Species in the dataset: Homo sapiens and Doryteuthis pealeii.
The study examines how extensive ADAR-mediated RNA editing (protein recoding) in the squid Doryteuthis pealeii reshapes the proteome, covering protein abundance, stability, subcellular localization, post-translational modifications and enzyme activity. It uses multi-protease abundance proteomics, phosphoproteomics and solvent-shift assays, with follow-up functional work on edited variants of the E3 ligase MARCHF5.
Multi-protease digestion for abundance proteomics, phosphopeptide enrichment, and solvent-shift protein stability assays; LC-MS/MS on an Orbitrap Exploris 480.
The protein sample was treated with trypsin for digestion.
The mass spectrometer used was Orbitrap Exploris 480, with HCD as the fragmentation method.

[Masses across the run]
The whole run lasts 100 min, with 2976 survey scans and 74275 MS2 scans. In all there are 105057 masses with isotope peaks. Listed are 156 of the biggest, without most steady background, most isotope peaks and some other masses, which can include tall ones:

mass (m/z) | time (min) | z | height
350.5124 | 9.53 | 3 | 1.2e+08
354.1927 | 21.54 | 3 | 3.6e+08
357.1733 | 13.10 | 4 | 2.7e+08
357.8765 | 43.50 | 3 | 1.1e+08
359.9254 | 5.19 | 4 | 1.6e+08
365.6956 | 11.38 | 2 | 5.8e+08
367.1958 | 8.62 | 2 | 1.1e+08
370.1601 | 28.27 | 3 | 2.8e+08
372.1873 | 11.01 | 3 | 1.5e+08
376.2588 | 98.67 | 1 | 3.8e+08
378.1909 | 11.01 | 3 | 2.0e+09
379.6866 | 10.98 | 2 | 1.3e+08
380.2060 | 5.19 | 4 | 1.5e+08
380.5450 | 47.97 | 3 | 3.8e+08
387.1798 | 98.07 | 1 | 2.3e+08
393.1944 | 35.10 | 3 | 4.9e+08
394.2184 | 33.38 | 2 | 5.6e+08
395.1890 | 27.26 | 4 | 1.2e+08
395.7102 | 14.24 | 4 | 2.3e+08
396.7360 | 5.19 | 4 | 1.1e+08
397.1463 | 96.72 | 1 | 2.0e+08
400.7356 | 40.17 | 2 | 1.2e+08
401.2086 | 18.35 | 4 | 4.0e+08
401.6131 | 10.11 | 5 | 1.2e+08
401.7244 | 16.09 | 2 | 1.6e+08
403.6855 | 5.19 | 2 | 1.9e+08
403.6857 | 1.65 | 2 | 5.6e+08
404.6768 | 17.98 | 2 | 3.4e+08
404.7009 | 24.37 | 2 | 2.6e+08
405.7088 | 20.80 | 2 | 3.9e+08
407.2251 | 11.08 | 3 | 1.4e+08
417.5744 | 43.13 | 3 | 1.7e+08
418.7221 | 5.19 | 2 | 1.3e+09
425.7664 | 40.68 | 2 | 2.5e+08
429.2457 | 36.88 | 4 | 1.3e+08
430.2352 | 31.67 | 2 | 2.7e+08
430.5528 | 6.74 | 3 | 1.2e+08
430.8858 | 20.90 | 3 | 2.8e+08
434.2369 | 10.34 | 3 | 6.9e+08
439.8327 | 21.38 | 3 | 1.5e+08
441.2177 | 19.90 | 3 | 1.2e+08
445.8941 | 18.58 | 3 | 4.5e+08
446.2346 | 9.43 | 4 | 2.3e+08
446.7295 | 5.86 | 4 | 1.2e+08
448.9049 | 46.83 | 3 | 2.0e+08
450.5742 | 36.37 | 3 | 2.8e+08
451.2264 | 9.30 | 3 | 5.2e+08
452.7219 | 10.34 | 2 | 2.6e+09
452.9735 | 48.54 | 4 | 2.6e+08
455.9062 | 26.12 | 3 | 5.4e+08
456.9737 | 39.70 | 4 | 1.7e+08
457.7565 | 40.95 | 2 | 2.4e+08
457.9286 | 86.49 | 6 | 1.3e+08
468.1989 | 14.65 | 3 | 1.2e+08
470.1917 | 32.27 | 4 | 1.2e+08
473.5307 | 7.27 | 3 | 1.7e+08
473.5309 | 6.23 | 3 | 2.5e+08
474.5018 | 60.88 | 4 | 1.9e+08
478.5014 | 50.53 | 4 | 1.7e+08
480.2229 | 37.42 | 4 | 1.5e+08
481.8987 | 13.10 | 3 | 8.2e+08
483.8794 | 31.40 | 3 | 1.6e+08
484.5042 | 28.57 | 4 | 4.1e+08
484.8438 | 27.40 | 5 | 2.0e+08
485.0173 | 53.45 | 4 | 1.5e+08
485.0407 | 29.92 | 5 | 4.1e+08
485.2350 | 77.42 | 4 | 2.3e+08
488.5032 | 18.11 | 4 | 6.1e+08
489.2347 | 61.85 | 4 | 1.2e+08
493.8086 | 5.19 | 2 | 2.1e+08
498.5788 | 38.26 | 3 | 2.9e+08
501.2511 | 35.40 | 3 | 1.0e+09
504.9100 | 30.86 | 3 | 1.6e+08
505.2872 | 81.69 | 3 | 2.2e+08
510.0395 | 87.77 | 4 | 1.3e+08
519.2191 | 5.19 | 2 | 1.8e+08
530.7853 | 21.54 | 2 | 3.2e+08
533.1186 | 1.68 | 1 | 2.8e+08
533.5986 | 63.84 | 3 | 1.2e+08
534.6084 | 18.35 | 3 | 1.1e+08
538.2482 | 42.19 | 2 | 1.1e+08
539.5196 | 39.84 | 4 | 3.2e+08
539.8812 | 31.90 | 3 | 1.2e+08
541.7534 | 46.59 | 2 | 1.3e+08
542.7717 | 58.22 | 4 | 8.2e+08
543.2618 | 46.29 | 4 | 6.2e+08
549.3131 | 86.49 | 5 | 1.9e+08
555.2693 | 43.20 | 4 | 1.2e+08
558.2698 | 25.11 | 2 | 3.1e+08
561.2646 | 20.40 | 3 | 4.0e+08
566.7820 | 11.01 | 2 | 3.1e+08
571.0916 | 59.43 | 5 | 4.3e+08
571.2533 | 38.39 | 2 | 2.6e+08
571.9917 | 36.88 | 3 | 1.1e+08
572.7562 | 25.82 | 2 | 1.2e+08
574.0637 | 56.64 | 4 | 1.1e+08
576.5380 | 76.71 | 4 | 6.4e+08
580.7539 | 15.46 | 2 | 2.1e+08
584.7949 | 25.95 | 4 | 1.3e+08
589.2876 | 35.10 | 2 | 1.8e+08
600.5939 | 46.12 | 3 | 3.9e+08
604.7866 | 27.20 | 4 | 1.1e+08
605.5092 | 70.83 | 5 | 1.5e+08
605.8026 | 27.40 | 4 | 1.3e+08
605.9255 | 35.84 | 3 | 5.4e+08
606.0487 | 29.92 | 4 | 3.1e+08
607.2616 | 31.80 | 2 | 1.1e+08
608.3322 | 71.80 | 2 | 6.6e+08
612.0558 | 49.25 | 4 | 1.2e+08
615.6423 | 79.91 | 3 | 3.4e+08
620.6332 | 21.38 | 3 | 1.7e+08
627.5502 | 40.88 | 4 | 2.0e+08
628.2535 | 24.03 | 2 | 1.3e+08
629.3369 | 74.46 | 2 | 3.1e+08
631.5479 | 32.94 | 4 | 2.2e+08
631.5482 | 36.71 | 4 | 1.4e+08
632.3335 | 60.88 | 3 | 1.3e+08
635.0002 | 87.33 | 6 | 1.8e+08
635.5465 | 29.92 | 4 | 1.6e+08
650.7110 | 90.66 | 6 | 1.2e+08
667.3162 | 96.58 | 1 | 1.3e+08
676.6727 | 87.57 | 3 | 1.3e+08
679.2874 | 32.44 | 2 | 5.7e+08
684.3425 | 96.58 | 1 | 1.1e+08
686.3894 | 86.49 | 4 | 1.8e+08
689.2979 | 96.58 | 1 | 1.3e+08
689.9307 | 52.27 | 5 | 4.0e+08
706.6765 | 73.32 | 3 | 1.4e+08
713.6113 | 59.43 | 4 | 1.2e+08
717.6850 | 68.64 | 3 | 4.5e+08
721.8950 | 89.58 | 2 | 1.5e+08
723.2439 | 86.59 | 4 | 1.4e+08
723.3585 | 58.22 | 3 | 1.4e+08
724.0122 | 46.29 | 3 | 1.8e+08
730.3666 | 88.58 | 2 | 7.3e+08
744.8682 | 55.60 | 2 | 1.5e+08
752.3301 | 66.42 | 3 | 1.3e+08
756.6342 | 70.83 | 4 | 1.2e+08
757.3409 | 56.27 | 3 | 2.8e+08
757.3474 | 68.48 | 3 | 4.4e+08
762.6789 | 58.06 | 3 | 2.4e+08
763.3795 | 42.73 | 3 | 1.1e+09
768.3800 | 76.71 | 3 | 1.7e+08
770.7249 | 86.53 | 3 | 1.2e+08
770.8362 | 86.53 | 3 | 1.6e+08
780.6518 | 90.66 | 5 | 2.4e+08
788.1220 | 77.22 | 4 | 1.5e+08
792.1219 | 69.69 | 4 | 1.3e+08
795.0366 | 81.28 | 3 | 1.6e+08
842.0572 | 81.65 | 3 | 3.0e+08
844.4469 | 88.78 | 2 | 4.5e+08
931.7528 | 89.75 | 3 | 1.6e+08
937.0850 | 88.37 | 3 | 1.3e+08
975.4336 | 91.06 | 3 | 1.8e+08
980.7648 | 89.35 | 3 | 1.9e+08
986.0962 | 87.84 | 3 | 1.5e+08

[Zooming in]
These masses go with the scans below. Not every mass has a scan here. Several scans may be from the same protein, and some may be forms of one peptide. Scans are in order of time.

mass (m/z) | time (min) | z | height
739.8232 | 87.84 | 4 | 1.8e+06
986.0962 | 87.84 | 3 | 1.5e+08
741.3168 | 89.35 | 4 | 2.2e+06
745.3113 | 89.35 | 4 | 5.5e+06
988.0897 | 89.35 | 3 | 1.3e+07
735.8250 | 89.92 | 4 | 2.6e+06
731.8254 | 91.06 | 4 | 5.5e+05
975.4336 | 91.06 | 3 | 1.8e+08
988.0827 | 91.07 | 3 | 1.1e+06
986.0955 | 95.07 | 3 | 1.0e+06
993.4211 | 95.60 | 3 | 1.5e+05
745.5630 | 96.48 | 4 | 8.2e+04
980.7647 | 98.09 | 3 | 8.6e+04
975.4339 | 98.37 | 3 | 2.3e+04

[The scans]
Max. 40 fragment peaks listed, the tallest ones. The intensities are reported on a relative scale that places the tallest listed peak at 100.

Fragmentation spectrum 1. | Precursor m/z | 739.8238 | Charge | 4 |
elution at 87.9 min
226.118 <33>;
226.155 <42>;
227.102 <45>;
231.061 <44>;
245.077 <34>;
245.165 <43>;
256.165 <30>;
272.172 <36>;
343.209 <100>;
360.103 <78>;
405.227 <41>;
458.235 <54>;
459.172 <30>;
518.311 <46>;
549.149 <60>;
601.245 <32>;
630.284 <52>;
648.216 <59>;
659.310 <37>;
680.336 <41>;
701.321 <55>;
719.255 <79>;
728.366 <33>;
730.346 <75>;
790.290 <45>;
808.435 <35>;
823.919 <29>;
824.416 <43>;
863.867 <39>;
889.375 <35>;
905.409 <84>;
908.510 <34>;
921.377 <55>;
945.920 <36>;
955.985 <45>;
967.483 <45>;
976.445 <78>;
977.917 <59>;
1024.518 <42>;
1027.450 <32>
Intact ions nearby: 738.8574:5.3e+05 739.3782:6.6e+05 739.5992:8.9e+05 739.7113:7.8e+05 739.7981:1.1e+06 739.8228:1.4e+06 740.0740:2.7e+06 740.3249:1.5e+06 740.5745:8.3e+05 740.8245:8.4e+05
Ion assignments:
231.06,int. DD
245.08,int. DE
256.17,int. AAL
272.17,y(2)
343.21,y(3)
360.10,int. DDE
458.24,y(4)
459.17,int. DDEV
549.15,b(4)
630.28,y(6)
648.22,b(5)
701.32,y(7)
719.26,b(6)
790.29,b(7)
863.87,y(17) 2+
889.38,y(18)-CH4SO 2+
905.41,y(9)
921.38,y(18) 2+
945.92,y(19)-CH4SO 2+
976.45,y(10)
977.92,y(19) 2+
1027.45,y(20) 2+
Proposed peptide: (ac)-M(ox)DDEVAALVIDNGSGM(ox)C(cam)KAGFAGDDAPR - 0.99
From: Beta actin (A4D0I0, Doryteuthis pealeii)

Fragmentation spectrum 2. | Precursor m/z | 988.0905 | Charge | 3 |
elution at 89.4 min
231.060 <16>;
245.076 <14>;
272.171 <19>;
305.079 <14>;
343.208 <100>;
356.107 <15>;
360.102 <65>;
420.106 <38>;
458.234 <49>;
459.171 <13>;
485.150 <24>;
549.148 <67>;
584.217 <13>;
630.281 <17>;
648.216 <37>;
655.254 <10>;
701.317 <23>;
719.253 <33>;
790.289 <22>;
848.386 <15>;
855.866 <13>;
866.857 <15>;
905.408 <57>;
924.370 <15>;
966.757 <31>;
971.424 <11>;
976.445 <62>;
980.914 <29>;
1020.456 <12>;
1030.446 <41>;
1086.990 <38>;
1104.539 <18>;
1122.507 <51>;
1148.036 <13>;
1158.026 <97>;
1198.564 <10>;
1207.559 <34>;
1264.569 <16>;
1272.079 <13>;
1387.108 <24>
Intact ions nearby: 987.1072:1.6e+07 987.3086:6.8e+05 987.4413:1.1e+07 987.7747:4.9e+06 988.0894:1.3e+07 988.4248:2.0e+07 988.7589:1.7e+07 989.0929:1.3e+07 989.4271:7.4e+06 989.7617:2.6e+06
Against scan 1, this peptide measures about 5.98 Da heavier. Shared peaks include that scan's y(2), y(3), y(4), y(6), y(7), y(9) and y(10).
Ion assignments:
272.17,y(2)
343.21,y(3)
360.10,int. DDE
458.23,y(4)
459.17,int. DDEV
630.28,y(6)
701.32,y(7)
848.39,y(8)
905.41,y(9)
976.45,y(10)
1104.54,y(11)
1264.57,y(12)
Proposed peptide: MDDEVAALVIDNGS(ph)GMC(cam)KAGFAGDDAPR - 0.90
From: Beta actin (A4D0I0, Doryteuthis pealeii)

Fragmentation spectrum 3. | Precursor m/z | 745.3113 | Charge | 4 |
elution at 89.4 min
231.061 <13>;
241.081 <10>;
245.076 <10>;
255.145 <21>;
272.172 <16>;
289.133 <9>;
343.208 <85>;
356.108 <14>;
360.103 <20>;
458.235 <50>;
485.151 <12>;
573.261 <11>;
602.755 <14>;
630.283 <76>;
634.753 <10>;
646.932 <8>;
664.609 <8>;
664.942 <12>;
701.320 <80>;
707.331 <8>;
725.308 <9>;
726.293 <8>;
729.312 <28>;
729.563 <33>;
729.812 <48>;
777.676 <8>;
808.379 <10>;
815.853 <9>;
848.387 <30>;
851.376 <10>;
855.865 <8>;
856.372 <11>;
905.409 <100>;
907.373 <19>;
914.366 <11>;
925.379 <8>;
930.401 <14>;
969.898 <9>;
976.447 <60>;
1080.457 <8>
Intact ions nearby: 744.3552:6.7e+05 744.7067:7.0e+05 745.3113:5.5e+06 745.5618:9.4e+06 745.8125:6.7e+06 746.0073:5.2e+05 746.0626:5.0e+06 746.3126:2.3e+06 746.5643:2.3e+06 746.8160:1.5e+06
Against scan 2, the neutral mass is about 15.97 Da heavier. Shared peaks include scan 2's y(2), y(3), y(4), y(6), y(7), y(8), y(9) and y(10).
Ion assignments:
231.06,int. DD
245.08,int. DE
255.15,y(2)-NH3
272.17,y(2)
289.13,int. C(cam)K
343.21,y(3)
360.10,int. DDE
458.24,y(4)
573.26,y(5)
630.28,y(6)
701.32,y(7)
729.31,precursor-CH4SO 4+
729.56,precursor-CH4SO 4+ isotope
729.81,precursor-CH4SO 4+ 2nd isotope
848.39,y(8)
905.41,y(9)
976.45,y(10)
Proposed peptide: MDDEVAALVIDNGS(ph)GM(ox)C(cam)KAGFAGDDAPR - 0.80; or M(ox)DDEVAALVIDNGS(ph)GMC(cam)KAGFAGDDAPR - 0.10
The doubt is over which residue is modified.
From: Beta actin (A4D0I0, Doryteuthis pealeii)

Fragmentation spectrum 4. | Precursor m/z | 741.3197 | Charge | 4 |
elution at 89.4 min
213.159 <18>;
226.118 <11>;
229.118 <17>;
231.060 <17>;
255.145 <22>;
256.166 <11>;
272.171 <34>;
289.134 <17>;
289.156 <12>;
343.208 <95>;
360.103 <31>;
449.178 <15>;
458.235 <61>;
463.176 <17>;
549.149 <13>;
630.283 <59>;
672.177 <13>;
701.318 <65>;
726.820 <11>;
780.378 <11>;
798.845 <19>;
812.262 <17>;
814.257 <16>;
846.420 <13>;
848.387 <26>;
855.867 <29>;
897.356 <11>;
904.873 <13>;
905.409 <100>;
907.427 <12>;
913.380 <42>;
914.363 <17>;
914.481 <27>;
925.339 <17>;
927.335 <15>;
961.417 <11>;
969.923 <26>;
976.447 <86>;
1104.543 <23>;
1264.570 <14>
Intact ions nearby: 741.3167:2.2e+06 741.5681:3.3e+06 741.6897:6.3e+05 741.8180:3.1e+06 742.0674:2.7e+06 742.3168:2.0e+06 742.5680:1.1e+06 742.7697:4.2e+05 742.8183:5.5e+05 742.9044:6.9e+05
Same neutral mass as scan 2, at another charge and at about the same time. Recurring here: scan 2's y(4), y(6), y(7), y(8), y(9), y(10), y(11) and y(12).
Ion assignments:
213.16,int. LV
229.12,int. EV
231.06,int. DD
255.15,y(2)-NH3
256.17,int. AAL
272.17,y(2)
289.13,int. C(cam)K
343.21,y(3)
360.10,int. DDE
458.24,y(4)
630.28,y(6)
701.32,y(7)
726.82,y(14) 2+
848.39,y(8)
905.41,y(9)
976.45,y(10)
1104.54,y(11)
1264.57,y(12)
Proposed peptide: MDDEVAALVIDNGS(ph)GMC(cam)KAGFAGDDAPR - 0.90
From: Beta actin (A4D0I0, Doryteuthis pealeii)

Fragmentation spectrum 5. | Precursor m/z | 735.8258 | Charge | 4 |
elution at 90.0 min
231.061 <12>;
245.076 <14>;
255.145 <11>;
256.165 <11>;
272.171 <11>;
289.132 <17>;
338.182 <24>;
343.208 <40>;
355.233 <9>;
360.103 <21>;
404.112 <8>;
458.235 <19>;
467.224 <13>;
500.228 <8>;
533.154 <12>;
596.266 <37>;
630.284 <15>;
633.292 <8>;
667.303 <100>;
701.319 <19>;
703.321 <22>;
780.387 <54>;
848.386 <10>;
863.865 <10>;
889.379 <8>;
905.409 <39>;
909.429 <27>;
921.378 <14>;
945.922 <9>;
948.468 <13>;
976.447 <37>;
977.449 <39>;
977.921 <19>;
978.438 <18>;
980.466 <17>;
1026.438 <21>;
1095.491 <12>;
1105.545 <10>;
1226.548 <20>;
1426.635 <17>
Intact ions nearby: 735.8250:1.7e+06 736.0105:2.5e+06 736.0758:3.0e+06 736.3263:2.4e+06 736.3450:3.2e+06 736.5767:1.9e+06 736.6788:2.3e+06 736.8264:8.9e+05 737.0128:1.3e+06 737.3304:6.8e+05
Compared with scan 1, this peptide measures about 15.99 Da lighter. Recurring here: that scan's y(4), y(6), y(7), y(9), y(10), y(17) 2+, y(18) 2+ and y(19) 2+. Shifted by that mass: scan 1's b(4) to 533.15.
Ion assignments:
255.15,y(2)-NH3
256.17,int. AAL
272.17,y(2)
343.21,y(3)
355.23,int. VAAL
360.10,int. DDE
404.11,b(3)
458.24,y(4)
533.15,b(4)
630.28,y(6)
701.32,y(7)
848.39,y(8)
863.87,y(17) 2+
889.38,y(18)-CH4SO 2+
905.41,y(9)
921.38,y(18) 2+
945.92,y(19)-CH4SO 2+
976.45,y(10)
977.45,y(10) isotope
977.92,y(19) 2+
Proposed peptide: (ac)-MDDEVAALVIDNGSGM(ox)C(cam)KAGFAGDDAPR - 0.90
From: Beta actin (A4D0I0, Doryteuthis pealeii)

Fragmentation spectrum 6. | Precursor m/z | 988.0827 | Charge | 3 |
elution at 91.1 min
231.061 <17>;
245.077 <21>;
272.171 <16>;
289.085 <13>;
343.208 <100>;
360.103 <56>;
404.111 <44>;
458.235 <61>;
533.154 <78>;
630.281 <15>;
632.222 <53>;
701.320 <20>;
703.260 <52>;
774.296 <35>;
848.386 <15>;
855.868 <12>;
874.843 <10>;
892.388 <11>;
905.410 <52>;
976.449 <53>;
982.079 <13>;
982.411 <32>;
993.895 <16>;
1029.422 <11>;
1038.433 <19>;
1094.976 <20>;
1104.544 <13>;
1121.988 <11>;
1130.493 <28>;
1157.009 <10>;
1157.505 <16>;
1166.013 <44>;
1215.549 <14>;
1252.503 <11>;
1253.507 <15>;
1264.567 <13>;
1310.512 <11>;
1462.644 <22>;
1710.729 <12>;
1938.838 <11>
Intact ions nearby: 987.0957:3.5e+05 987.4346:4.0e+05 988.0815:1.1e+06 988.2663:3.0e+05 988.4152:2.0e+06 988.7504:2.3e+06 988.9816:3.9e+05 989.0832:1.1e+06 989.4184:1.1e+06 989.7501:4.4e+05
The same precursor as scan 2, but 2 min later. Recurring here: that scan's y(4), y(6), y(7), y(8), y(9), y(10), y(11) and y(12).
Ion assignments:
231.06,int. DD
245.08,int. DE
272.17,y(2)
343.21,y(3)
360.10,int. DDE
458.24,y(4)
630.28,y(6)
701.32,y(7)
848.39,y(8)
905.41,y(9)
976.45,y(10)
982.08,precursor-H2O 3+
982.41,precursor-NH3 3+
993.90,b(18) 2+
1029.42,b(19) 2+
1104.54,y(11)
1264.57,y(12)
1310.51,b(25) 2+
Proposed peptide: MDDEVAALVIDNGS(ph)GMC(cam)KAGFAGDDAPR - 0.90
From: Beta actin (A4D0I0, Doryteuthis pealeii)

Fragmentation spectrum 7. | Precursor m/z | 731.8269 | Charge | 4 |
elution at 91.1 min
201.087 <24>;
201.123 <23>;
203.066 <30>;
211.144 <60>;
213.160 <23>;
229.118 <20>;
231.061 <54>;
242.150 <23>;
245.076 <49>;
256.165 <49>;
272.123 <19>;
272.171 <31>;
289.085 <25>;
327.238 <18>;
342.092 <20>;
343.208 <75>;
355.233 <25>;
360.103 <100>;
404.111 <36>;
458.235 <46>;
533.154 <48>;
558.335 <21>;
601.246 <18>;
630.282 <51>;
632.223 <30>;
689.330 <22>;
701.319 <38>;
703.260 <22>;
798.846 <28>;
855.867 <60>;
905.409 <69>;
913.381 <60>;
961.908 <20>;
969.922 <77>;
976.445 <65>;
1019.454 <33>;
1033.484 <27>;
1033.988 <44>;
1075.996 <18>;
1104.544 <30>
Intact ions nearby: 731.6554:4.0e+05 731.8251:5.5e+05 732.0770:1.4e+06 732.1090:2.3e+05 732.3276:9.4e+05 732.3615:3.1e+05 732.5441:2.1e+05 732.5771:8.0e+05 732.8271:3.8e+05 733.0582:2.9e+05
Compared with scan 5, the neutral mass is about 16.00 Da lighter. Recurring here: scan 5's b(4), y(2), y(3), y(4), y(6), y(7), y(9) and y(10). Moved by the same mass, divided by the ion's charge: that scan's y(17) 2+ to 855.87, y(18) 2+ to 913.38, y(19) 2+ to 969.92.
Ion assignments:
201.12,int. EV-CO
203.07,int. DD-CO
213.16,int. LV
229.12,int. EV
231.06,int. DD
242.15,int. VAA
245.08,int. DE
256.17,int. AAL
272.17,y(2)
289.09,b(2)
342.09,int. DDE-H2O
343.21,y(3)
355.23,int. VAAL
360.10,int. DDE
404.11,b(3)
458.24,y(4)
533.15,b(4)
630.28,y(6)
632.22,b(5)
701.32,y(7)
703.26,b(6)
798.85,y(16) 2+
855.87,y(17) 2+
905.41,y(9)
913.38,y(18) 2+
969.92,y(19) 2+
976.45,y(10)
1019.45,y(20) 2+
1076.00,y(21) 2+
1104.54,y(11)
Proposed peptide: (ac)-MDDEVAALVIDNGSGMC(cam)KAGFAGDDAPR - 0.99
From: Beta actin (A4D0I0, Doryteuthis pealeii)

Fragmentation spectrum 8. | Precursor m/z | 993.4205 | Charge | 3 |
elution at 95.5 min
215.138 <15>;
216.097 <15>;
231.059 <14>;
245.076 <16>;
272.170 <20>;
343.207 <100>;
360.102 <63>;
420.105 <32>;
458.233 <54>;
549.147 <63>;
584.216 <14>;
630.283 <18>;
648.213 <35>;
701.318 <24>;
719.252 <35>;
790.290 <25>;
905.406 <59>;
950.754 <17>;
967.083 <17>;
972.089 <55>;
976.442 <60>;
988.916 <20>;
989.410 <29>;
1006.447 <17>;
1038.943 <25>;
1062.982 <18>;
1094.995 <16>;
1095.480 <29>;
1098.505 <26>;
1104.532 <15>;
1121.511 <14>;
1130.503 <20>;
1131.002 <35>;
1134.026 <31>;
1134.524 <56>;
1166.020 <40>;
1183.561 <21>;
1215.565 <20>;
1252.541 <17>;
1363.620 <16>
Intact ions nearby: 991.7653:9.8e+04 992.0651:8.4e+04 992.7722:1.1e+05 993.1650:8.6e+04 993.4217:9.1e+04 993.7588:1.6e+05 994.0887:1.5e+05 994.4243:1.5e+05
Against scan 4, the neutral mass is about 15.99 Da heavier. Recurring here: scan 4's y(2), y(3), y(4), y(6), y(7), y(9), y(10) and y(11).
Ion assignments:
272.17,y(2)
343.21,y(3)
360.10,int. DDE
458.23,y(4)
630.28,y(6)
701.32,y(7)
905.41,y(9)
976.44,y(10)
1104.53,y(11)
Proposed peptide: MDDEVAALVIDNGS(ph)GM(ox)C(cam)KAGFAGDDAPR - 0.70; or M(ox)DDEVAALVIDNGS(ph)GMC(cam)KAGFAGDDAPR - 0.15
The doubt is over which residue is modified.
From: Beta actin (A4D0I0, Doryteuthis pealeii)

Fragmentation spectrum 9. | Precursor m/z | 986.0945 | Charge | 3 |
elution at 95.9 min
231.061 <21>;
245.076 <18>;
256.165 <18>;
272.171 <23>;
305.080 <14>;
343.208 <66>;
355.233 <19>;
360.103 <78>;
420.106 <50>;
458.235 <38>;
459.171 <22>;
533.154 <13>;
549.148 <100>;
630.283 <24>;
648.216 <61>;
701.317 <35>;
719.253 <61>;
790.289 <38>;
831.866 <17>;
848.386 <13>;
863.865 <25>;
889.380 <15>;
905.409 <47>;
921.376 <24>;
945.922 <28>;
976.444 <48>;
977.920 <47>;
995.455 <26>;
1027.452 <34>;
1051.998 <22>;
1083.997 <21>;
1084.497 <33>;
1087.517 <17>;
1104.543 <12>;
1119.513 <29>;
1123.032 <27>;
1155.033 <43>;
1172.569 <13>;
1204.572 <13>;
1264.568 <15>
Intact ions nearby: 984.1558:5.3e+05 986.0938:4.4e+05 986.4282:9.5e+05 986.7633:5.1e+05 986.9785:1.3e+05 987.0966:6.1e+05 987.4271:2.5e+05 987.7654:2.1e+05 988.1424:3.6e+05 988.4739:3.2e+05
Same neutral mass as scan 1, in a different charge state, but 8 min later. Recurring here: scan 1's y(6), y(7), y(9), y(10), y(17) 2+, y(18) 2+, y(19) 2+ and y(20) 2+.
Ion assignments:
231.06,int. DD
245.08,int. DE
256.17,int. AAL
272.17,y(2)
305.08,b(2)
343.21,y(3)
355.23,int. VAAL
360.10,int. DDE
420.11,b(3)
458.24,y(4)
459.17,int. DDEV
549.15,b(4)
630.28,y(6)
648.22,b(5)
701.32,y(7)
719.25,b(6)
790.29,b(7)
831.87,y(17)-CH4SO 2+
848.39,y(8)
863.87,y(17) 2+
889.38,y(18)-CH4SO 2+
905.41,y(9)
921.38,y(18) 2+
945.92,y(19)-CH4SO 2+
976.44,y(10)
977.92,y(19) 2+
995.46,y(20)-CH4SO 2+
1027.45,y(20) 2+
1052.00,y(21)-CH4SO 2+
1084.00,y(21) 2+
1084.50,y(21) 2+ isotope
1087.52,y(11)-NH3
1104.54,y(11)
1119.51,y(22) 2+
1123.03,y(23)-CH4SO 2+
1155.03,y(23) 2+
1172.57,y(24)-CH4SO 2+
1204.57,y(24) 2+
1264.57,y(12)
Proposed peptide: (ac)-M(ox)DDEVAALVIDNGSGM(ox)C(cam)KAGFAGDDAPR - 0.99
From: Beta actin (A4D0I0, Doryteuthis pealeii)

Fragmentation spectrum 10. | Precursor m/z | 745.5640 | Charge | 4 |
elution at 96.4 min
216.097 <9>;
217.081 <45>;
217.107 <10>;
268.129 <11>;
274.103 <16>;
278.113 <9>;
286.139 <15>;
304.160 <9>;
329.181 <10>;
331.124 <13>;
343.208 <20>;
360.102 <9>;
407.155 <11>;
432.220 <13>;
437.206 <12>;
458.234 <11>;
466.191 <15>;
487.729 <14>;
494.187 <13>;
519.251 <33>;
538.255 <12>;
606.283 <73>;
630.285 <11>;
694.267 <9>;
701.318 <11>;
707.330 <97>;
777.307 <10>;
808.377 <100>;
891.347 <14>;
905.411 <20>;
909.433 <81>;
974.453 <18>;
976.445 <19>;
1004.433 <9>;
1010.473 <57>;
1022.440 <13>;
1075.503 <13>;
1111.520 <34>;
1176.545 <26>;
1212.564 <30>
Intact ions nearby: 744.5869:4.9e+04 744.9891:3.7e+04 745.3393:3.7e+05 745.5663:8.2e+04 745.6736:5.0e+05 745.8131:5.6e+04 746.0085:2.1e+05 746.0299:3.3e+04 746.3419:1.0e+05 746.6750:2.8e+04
Ion assignments:
343.21,y(3)
458.23,y(4)
630.29,y(6)
701.32,y(7)
905.41,y(9)
976.45,y(10)
Proposed peptide: MDDEVAALVIDNGS(ph)GM(ox)C(cam)KAGFAGDDAPR via the M+1 peak - 0.50; or another sequence or form - 0.50
From: Beta actin (A4D0I0, Doryteuthis pealeii), if the peptide is right

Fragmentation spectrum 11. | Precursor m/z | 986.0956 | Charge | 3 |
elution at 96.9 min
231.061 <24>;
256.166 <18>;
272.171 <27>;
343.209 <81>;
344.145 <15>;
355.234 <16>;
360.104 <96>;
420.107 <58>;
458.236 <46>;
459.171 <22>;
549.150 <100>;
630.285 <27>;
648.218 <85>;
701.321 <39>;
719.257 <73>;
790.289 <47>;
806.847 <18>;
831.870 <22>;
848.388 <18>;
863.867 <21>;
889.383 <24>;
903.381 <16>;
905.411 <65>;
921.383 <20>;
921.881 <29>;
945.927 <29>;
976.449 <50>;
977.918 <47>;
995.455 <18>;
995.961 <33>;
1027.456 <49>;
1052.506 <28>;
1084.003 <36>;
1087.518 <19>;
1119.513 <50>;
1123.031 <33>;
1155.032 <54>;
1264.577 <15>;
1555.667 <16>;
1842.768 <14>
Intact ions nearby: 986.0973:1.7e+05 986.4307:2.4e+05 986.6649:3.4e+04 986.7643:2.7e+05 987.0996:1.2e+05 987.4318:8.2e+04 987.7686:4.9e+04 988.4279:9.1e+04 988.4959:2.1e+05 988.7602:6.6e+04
Same neutral mass as scan 1, in a different charge state, but 9 min later. Recurring here: scan 1's y(6), y(7), y(9), y(10), y(17) 2+, y(18) 2+, y(19) 2+ and y(20) 2+.
Ion assignments:
231.06,int. DD
256.17,int. AAL
272.17,y(2)
343.21,y(3)
344.15,int. DEV
355.23,int. VAAL
360.10,int. DDE
420.11,b(3)
458.24,y(4)
459.17,int. DDEV
549.15,b(4)
630.29,y(6)
648.22,b(5)
701.32,y(7)
719.26,b(6)
790.29,b(7)
806.85,y(16) 2+
831.87,y(17)-CH4SO 2+
848.39,y(8)
863.87,y(17) 2+
889.38,y(18)-CH4SO 2+
903.38,b(8)
905.41,y(9)
921.38,y(18) 2+
921.88,y(18) 2+ isotope
945.93,y(19)-CH4SO 2+
976.45,y(10)
977.92,y(19) 2+
995.46,y(20)-CH4SO 2+
995.96,y(20)-CH4SO 2+ isotope
1027.46,y(20) 2+
1084.00,y(21) 2+
1087.52,y(11)-NH3
1119.51,y(22) 2+
1123.03,y(23)-CH4SO 2+
1155.03,y(23) 2+
1264.58,y(12)
1555.67,y(15)
Proposed peptide: (ac)-M(ox)DDEVAALVIDNGSGM(ox)C(cam)KAGFAGDDAPR - 0.99
From: Beta actin (A4D0I0, Doryteuthis pealeii)

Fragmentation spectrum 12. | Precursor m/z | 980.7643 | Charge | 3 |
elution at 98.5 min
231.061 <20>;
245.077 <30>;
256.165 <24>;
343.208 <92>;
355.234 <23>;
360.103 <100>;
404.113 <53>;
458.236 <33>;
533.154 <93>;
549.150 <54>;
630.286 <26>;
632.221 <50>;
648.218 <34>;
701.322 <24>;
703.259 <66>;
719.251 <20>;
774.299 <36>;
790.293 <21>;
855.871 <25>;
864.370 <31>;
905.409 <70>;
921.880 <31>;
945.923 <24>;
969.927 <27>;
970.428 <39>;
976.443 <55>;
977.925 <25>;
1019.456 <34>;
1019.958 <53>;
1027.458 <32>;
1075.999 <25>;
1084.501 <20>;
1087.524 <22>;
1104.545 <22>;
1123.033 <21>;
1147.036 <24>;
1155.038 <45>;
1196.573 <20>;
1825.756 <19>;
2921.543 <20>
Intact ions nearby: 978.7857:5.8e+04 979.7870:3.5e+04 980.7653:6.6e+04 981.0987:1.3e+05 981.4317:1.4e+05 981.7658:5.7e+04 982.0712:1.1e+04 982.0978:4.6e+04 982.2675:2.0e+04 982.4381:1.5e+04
The same neutral mass as scan 5, at another charge, but 9 min later. A modification may sit on another residue here, which would move the fragments between the two sites. The peaks in common include scan 5's y(3), y(4), y(6), y(7), y(9) and y(10).
Ion assignments:
231.06,int. DD
245.08,int. DE
256.17,int. AAL
343.21,y(3)
355.23,int. VAAL
360.10,int. DDE
458.24,y(4)
549.15,b(4)
630.29,y(6)
648.22,b(5)
701.32,y(7)
719.25,b(6)
790.29,b(7)
855.87,y(17) 2+
905.41,y(9)
969.93,y(19) 2+
970.43,y(19) 2+ isotope
976.44,y(10)
1019.46,y(20) 2+
1019.96,y(20) 2+ isotope
1076.00,y(21) 2+
1087.52,y(11)-NH3
1104.55,y(11)
1147.04,y(23) 2+
1196.57,y(24) 2+
1825.76,y(18)
Proposed peptide: (ac)-M(ox)DDEVAALVIDNGSGMC(cam)KAGFAGDDAPR - 0.85; or (ac)-MDDEVAALVIDNGSGM(ox)C(cam)KAGFAGDDAPR - 0.15
The doubt is over which residue is modified.
From: Beta actin (A4D0I0, Doryteuthis pealeii)

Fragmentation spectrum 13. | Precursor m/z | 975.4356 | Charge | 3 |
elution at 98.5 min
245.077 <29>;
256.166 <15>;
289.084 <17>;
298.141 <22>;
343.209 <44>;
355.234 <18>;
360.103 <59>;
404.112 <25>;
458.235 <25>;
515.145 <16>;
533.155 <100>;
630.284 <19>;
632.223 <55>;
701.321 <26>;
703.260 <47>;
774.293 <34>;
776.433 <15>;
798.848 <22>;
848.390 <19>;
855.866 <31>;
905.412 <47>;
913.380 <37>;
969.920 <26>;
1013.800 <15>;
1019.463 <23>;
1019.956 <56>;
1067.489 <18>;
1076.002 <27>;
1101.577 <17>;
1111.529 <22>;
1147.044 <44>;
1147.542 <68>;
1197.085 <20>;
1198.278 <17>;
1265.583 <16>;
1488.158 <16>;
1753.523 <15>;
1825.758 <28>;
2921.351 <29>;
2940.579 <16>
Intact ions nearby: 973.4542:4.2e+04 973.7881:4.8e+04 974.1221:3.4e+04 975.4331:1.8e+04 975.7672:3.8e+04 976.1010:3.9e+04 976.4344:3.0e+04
Same neutral mass as scan 7, in a different charge state, but 7 min later. Shared peaks include scan 7's y(7), y(9), y(16) 2+, y(17) 2+, y(18) 2+, y(19) 2+, y(20) 2+ and y(21) 2+.
Ion assignments:
245.08,int. DE
256.17,int. AAL
289.08,b(2)
343.21,y(3)
355.23,int. VAAL
360.10,int. DDE
404.11,b(3)
458.24,y(4)
515.15,b(4)-H2O
533.16,b(4)
630.28,y(6)
632.22,b(5)
701.32,y(7)
703.26,b(6)
774.29,b(7)
798.85,y(16) 2+
848.39,y(8)
855.87,y(17) 2+
905.41,y(9)
913.38,y(18) 2+
969.92,y(19) 2+
1019.46,y(20) 2+
1067.49,y(21)-NH3 2+
1076.00,y(21) 2+
1111.53,y(22) 2+
1147.04,y(23) 2+
1147.54,y(23) 2+ isotope
1825.76,y(18)
Proposed peptide: (ac)-MDDEVAALVIDNGSGMC(cam)KAGFAGDDAPR - 0.99
From: Beta actin (A4D0I0, Doryteuthis pealeii)

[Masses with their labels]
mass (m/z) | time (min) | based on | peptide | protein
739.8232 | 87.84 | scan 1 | (ac)-M(ox)DDEVAALVIDNGSGM(ox)C(cam)KAGFAGDDAPR | Beta actin (A4D0I0)
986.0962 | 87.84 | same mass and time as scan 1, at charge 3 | (ac)-M(ox)DDEVAALVIDNGSGM(ox)C(cam)KAGFAGDDAPR | Beta actin (A4D0I0)
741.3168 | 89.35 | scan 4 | MDDEVAALVIDNGS(ph)GMC(cam)KAGFAGDDAPR | Beta actin (A4D0I0)
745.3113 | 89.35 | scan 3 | MDDEVAALVIDNGS(ph)GM(ox)C(cam)KAGFAGDDAPR (site uncertain) | Beta actin (A4D0I0)
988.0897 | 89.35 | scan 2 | MDDEVAALVIDNGS(ph)GMC(cam)KAGFAGDDAPR | Beta actin (A4D0I0)
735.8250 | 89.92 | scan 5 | (ac)-MDDEVAALVIDNGSGM(ox)C(cam)KAGFAGDDAPR | Beta actin (A4D0I0)
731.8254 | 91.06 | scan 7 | (ac)-MDDEVAALVIDNGSGMC(cam)KAGFAGDDAPR | Beta actin (A4D0I0)
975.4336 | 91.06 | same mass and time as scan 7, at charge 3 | (ac)-MDDEVAALVIDNGSGMC(cam)KAGFAGDDAPR | Beta actin (A4D0I0)
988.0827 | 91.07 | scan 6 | MDDEVAALVIDNGS(ph)GMC(cam)KAGFAGDDAPR | Beta actin (A4D0I0)
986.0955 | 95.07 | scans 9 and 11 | (ac)-M(ox)DDEVAALVIDNGSGM(ox)C(cam)KAGFAGDDAPR | Beta actin (A4D0I0)
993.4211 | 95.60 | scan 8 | MDDEVAALVIDNGS(ph)GM(ox)C(cam)KAGFAGDDAPR (site uncertain) | Beta actin (A4D0I0)
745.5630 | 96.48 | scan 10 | MDDEVAALVIDNGS(ph)GM(ox)C(cam)KAGFAGDDAPR via the M+1 peak (uncertain) | Beta actin (A4D0I0), if the peptide is right
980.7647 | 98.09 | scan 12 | (ac)-M(ox)DDEVAALVIDNGSGMC(cam)KAGFAGDDAPR (site uncertain) | Beta actin (A4D0I0)
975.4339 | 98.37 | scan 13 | (ac)-MDDEVAALVIDNGSGMC(cam)KAGFAGDDAPR | Beta actin (A4D0I0)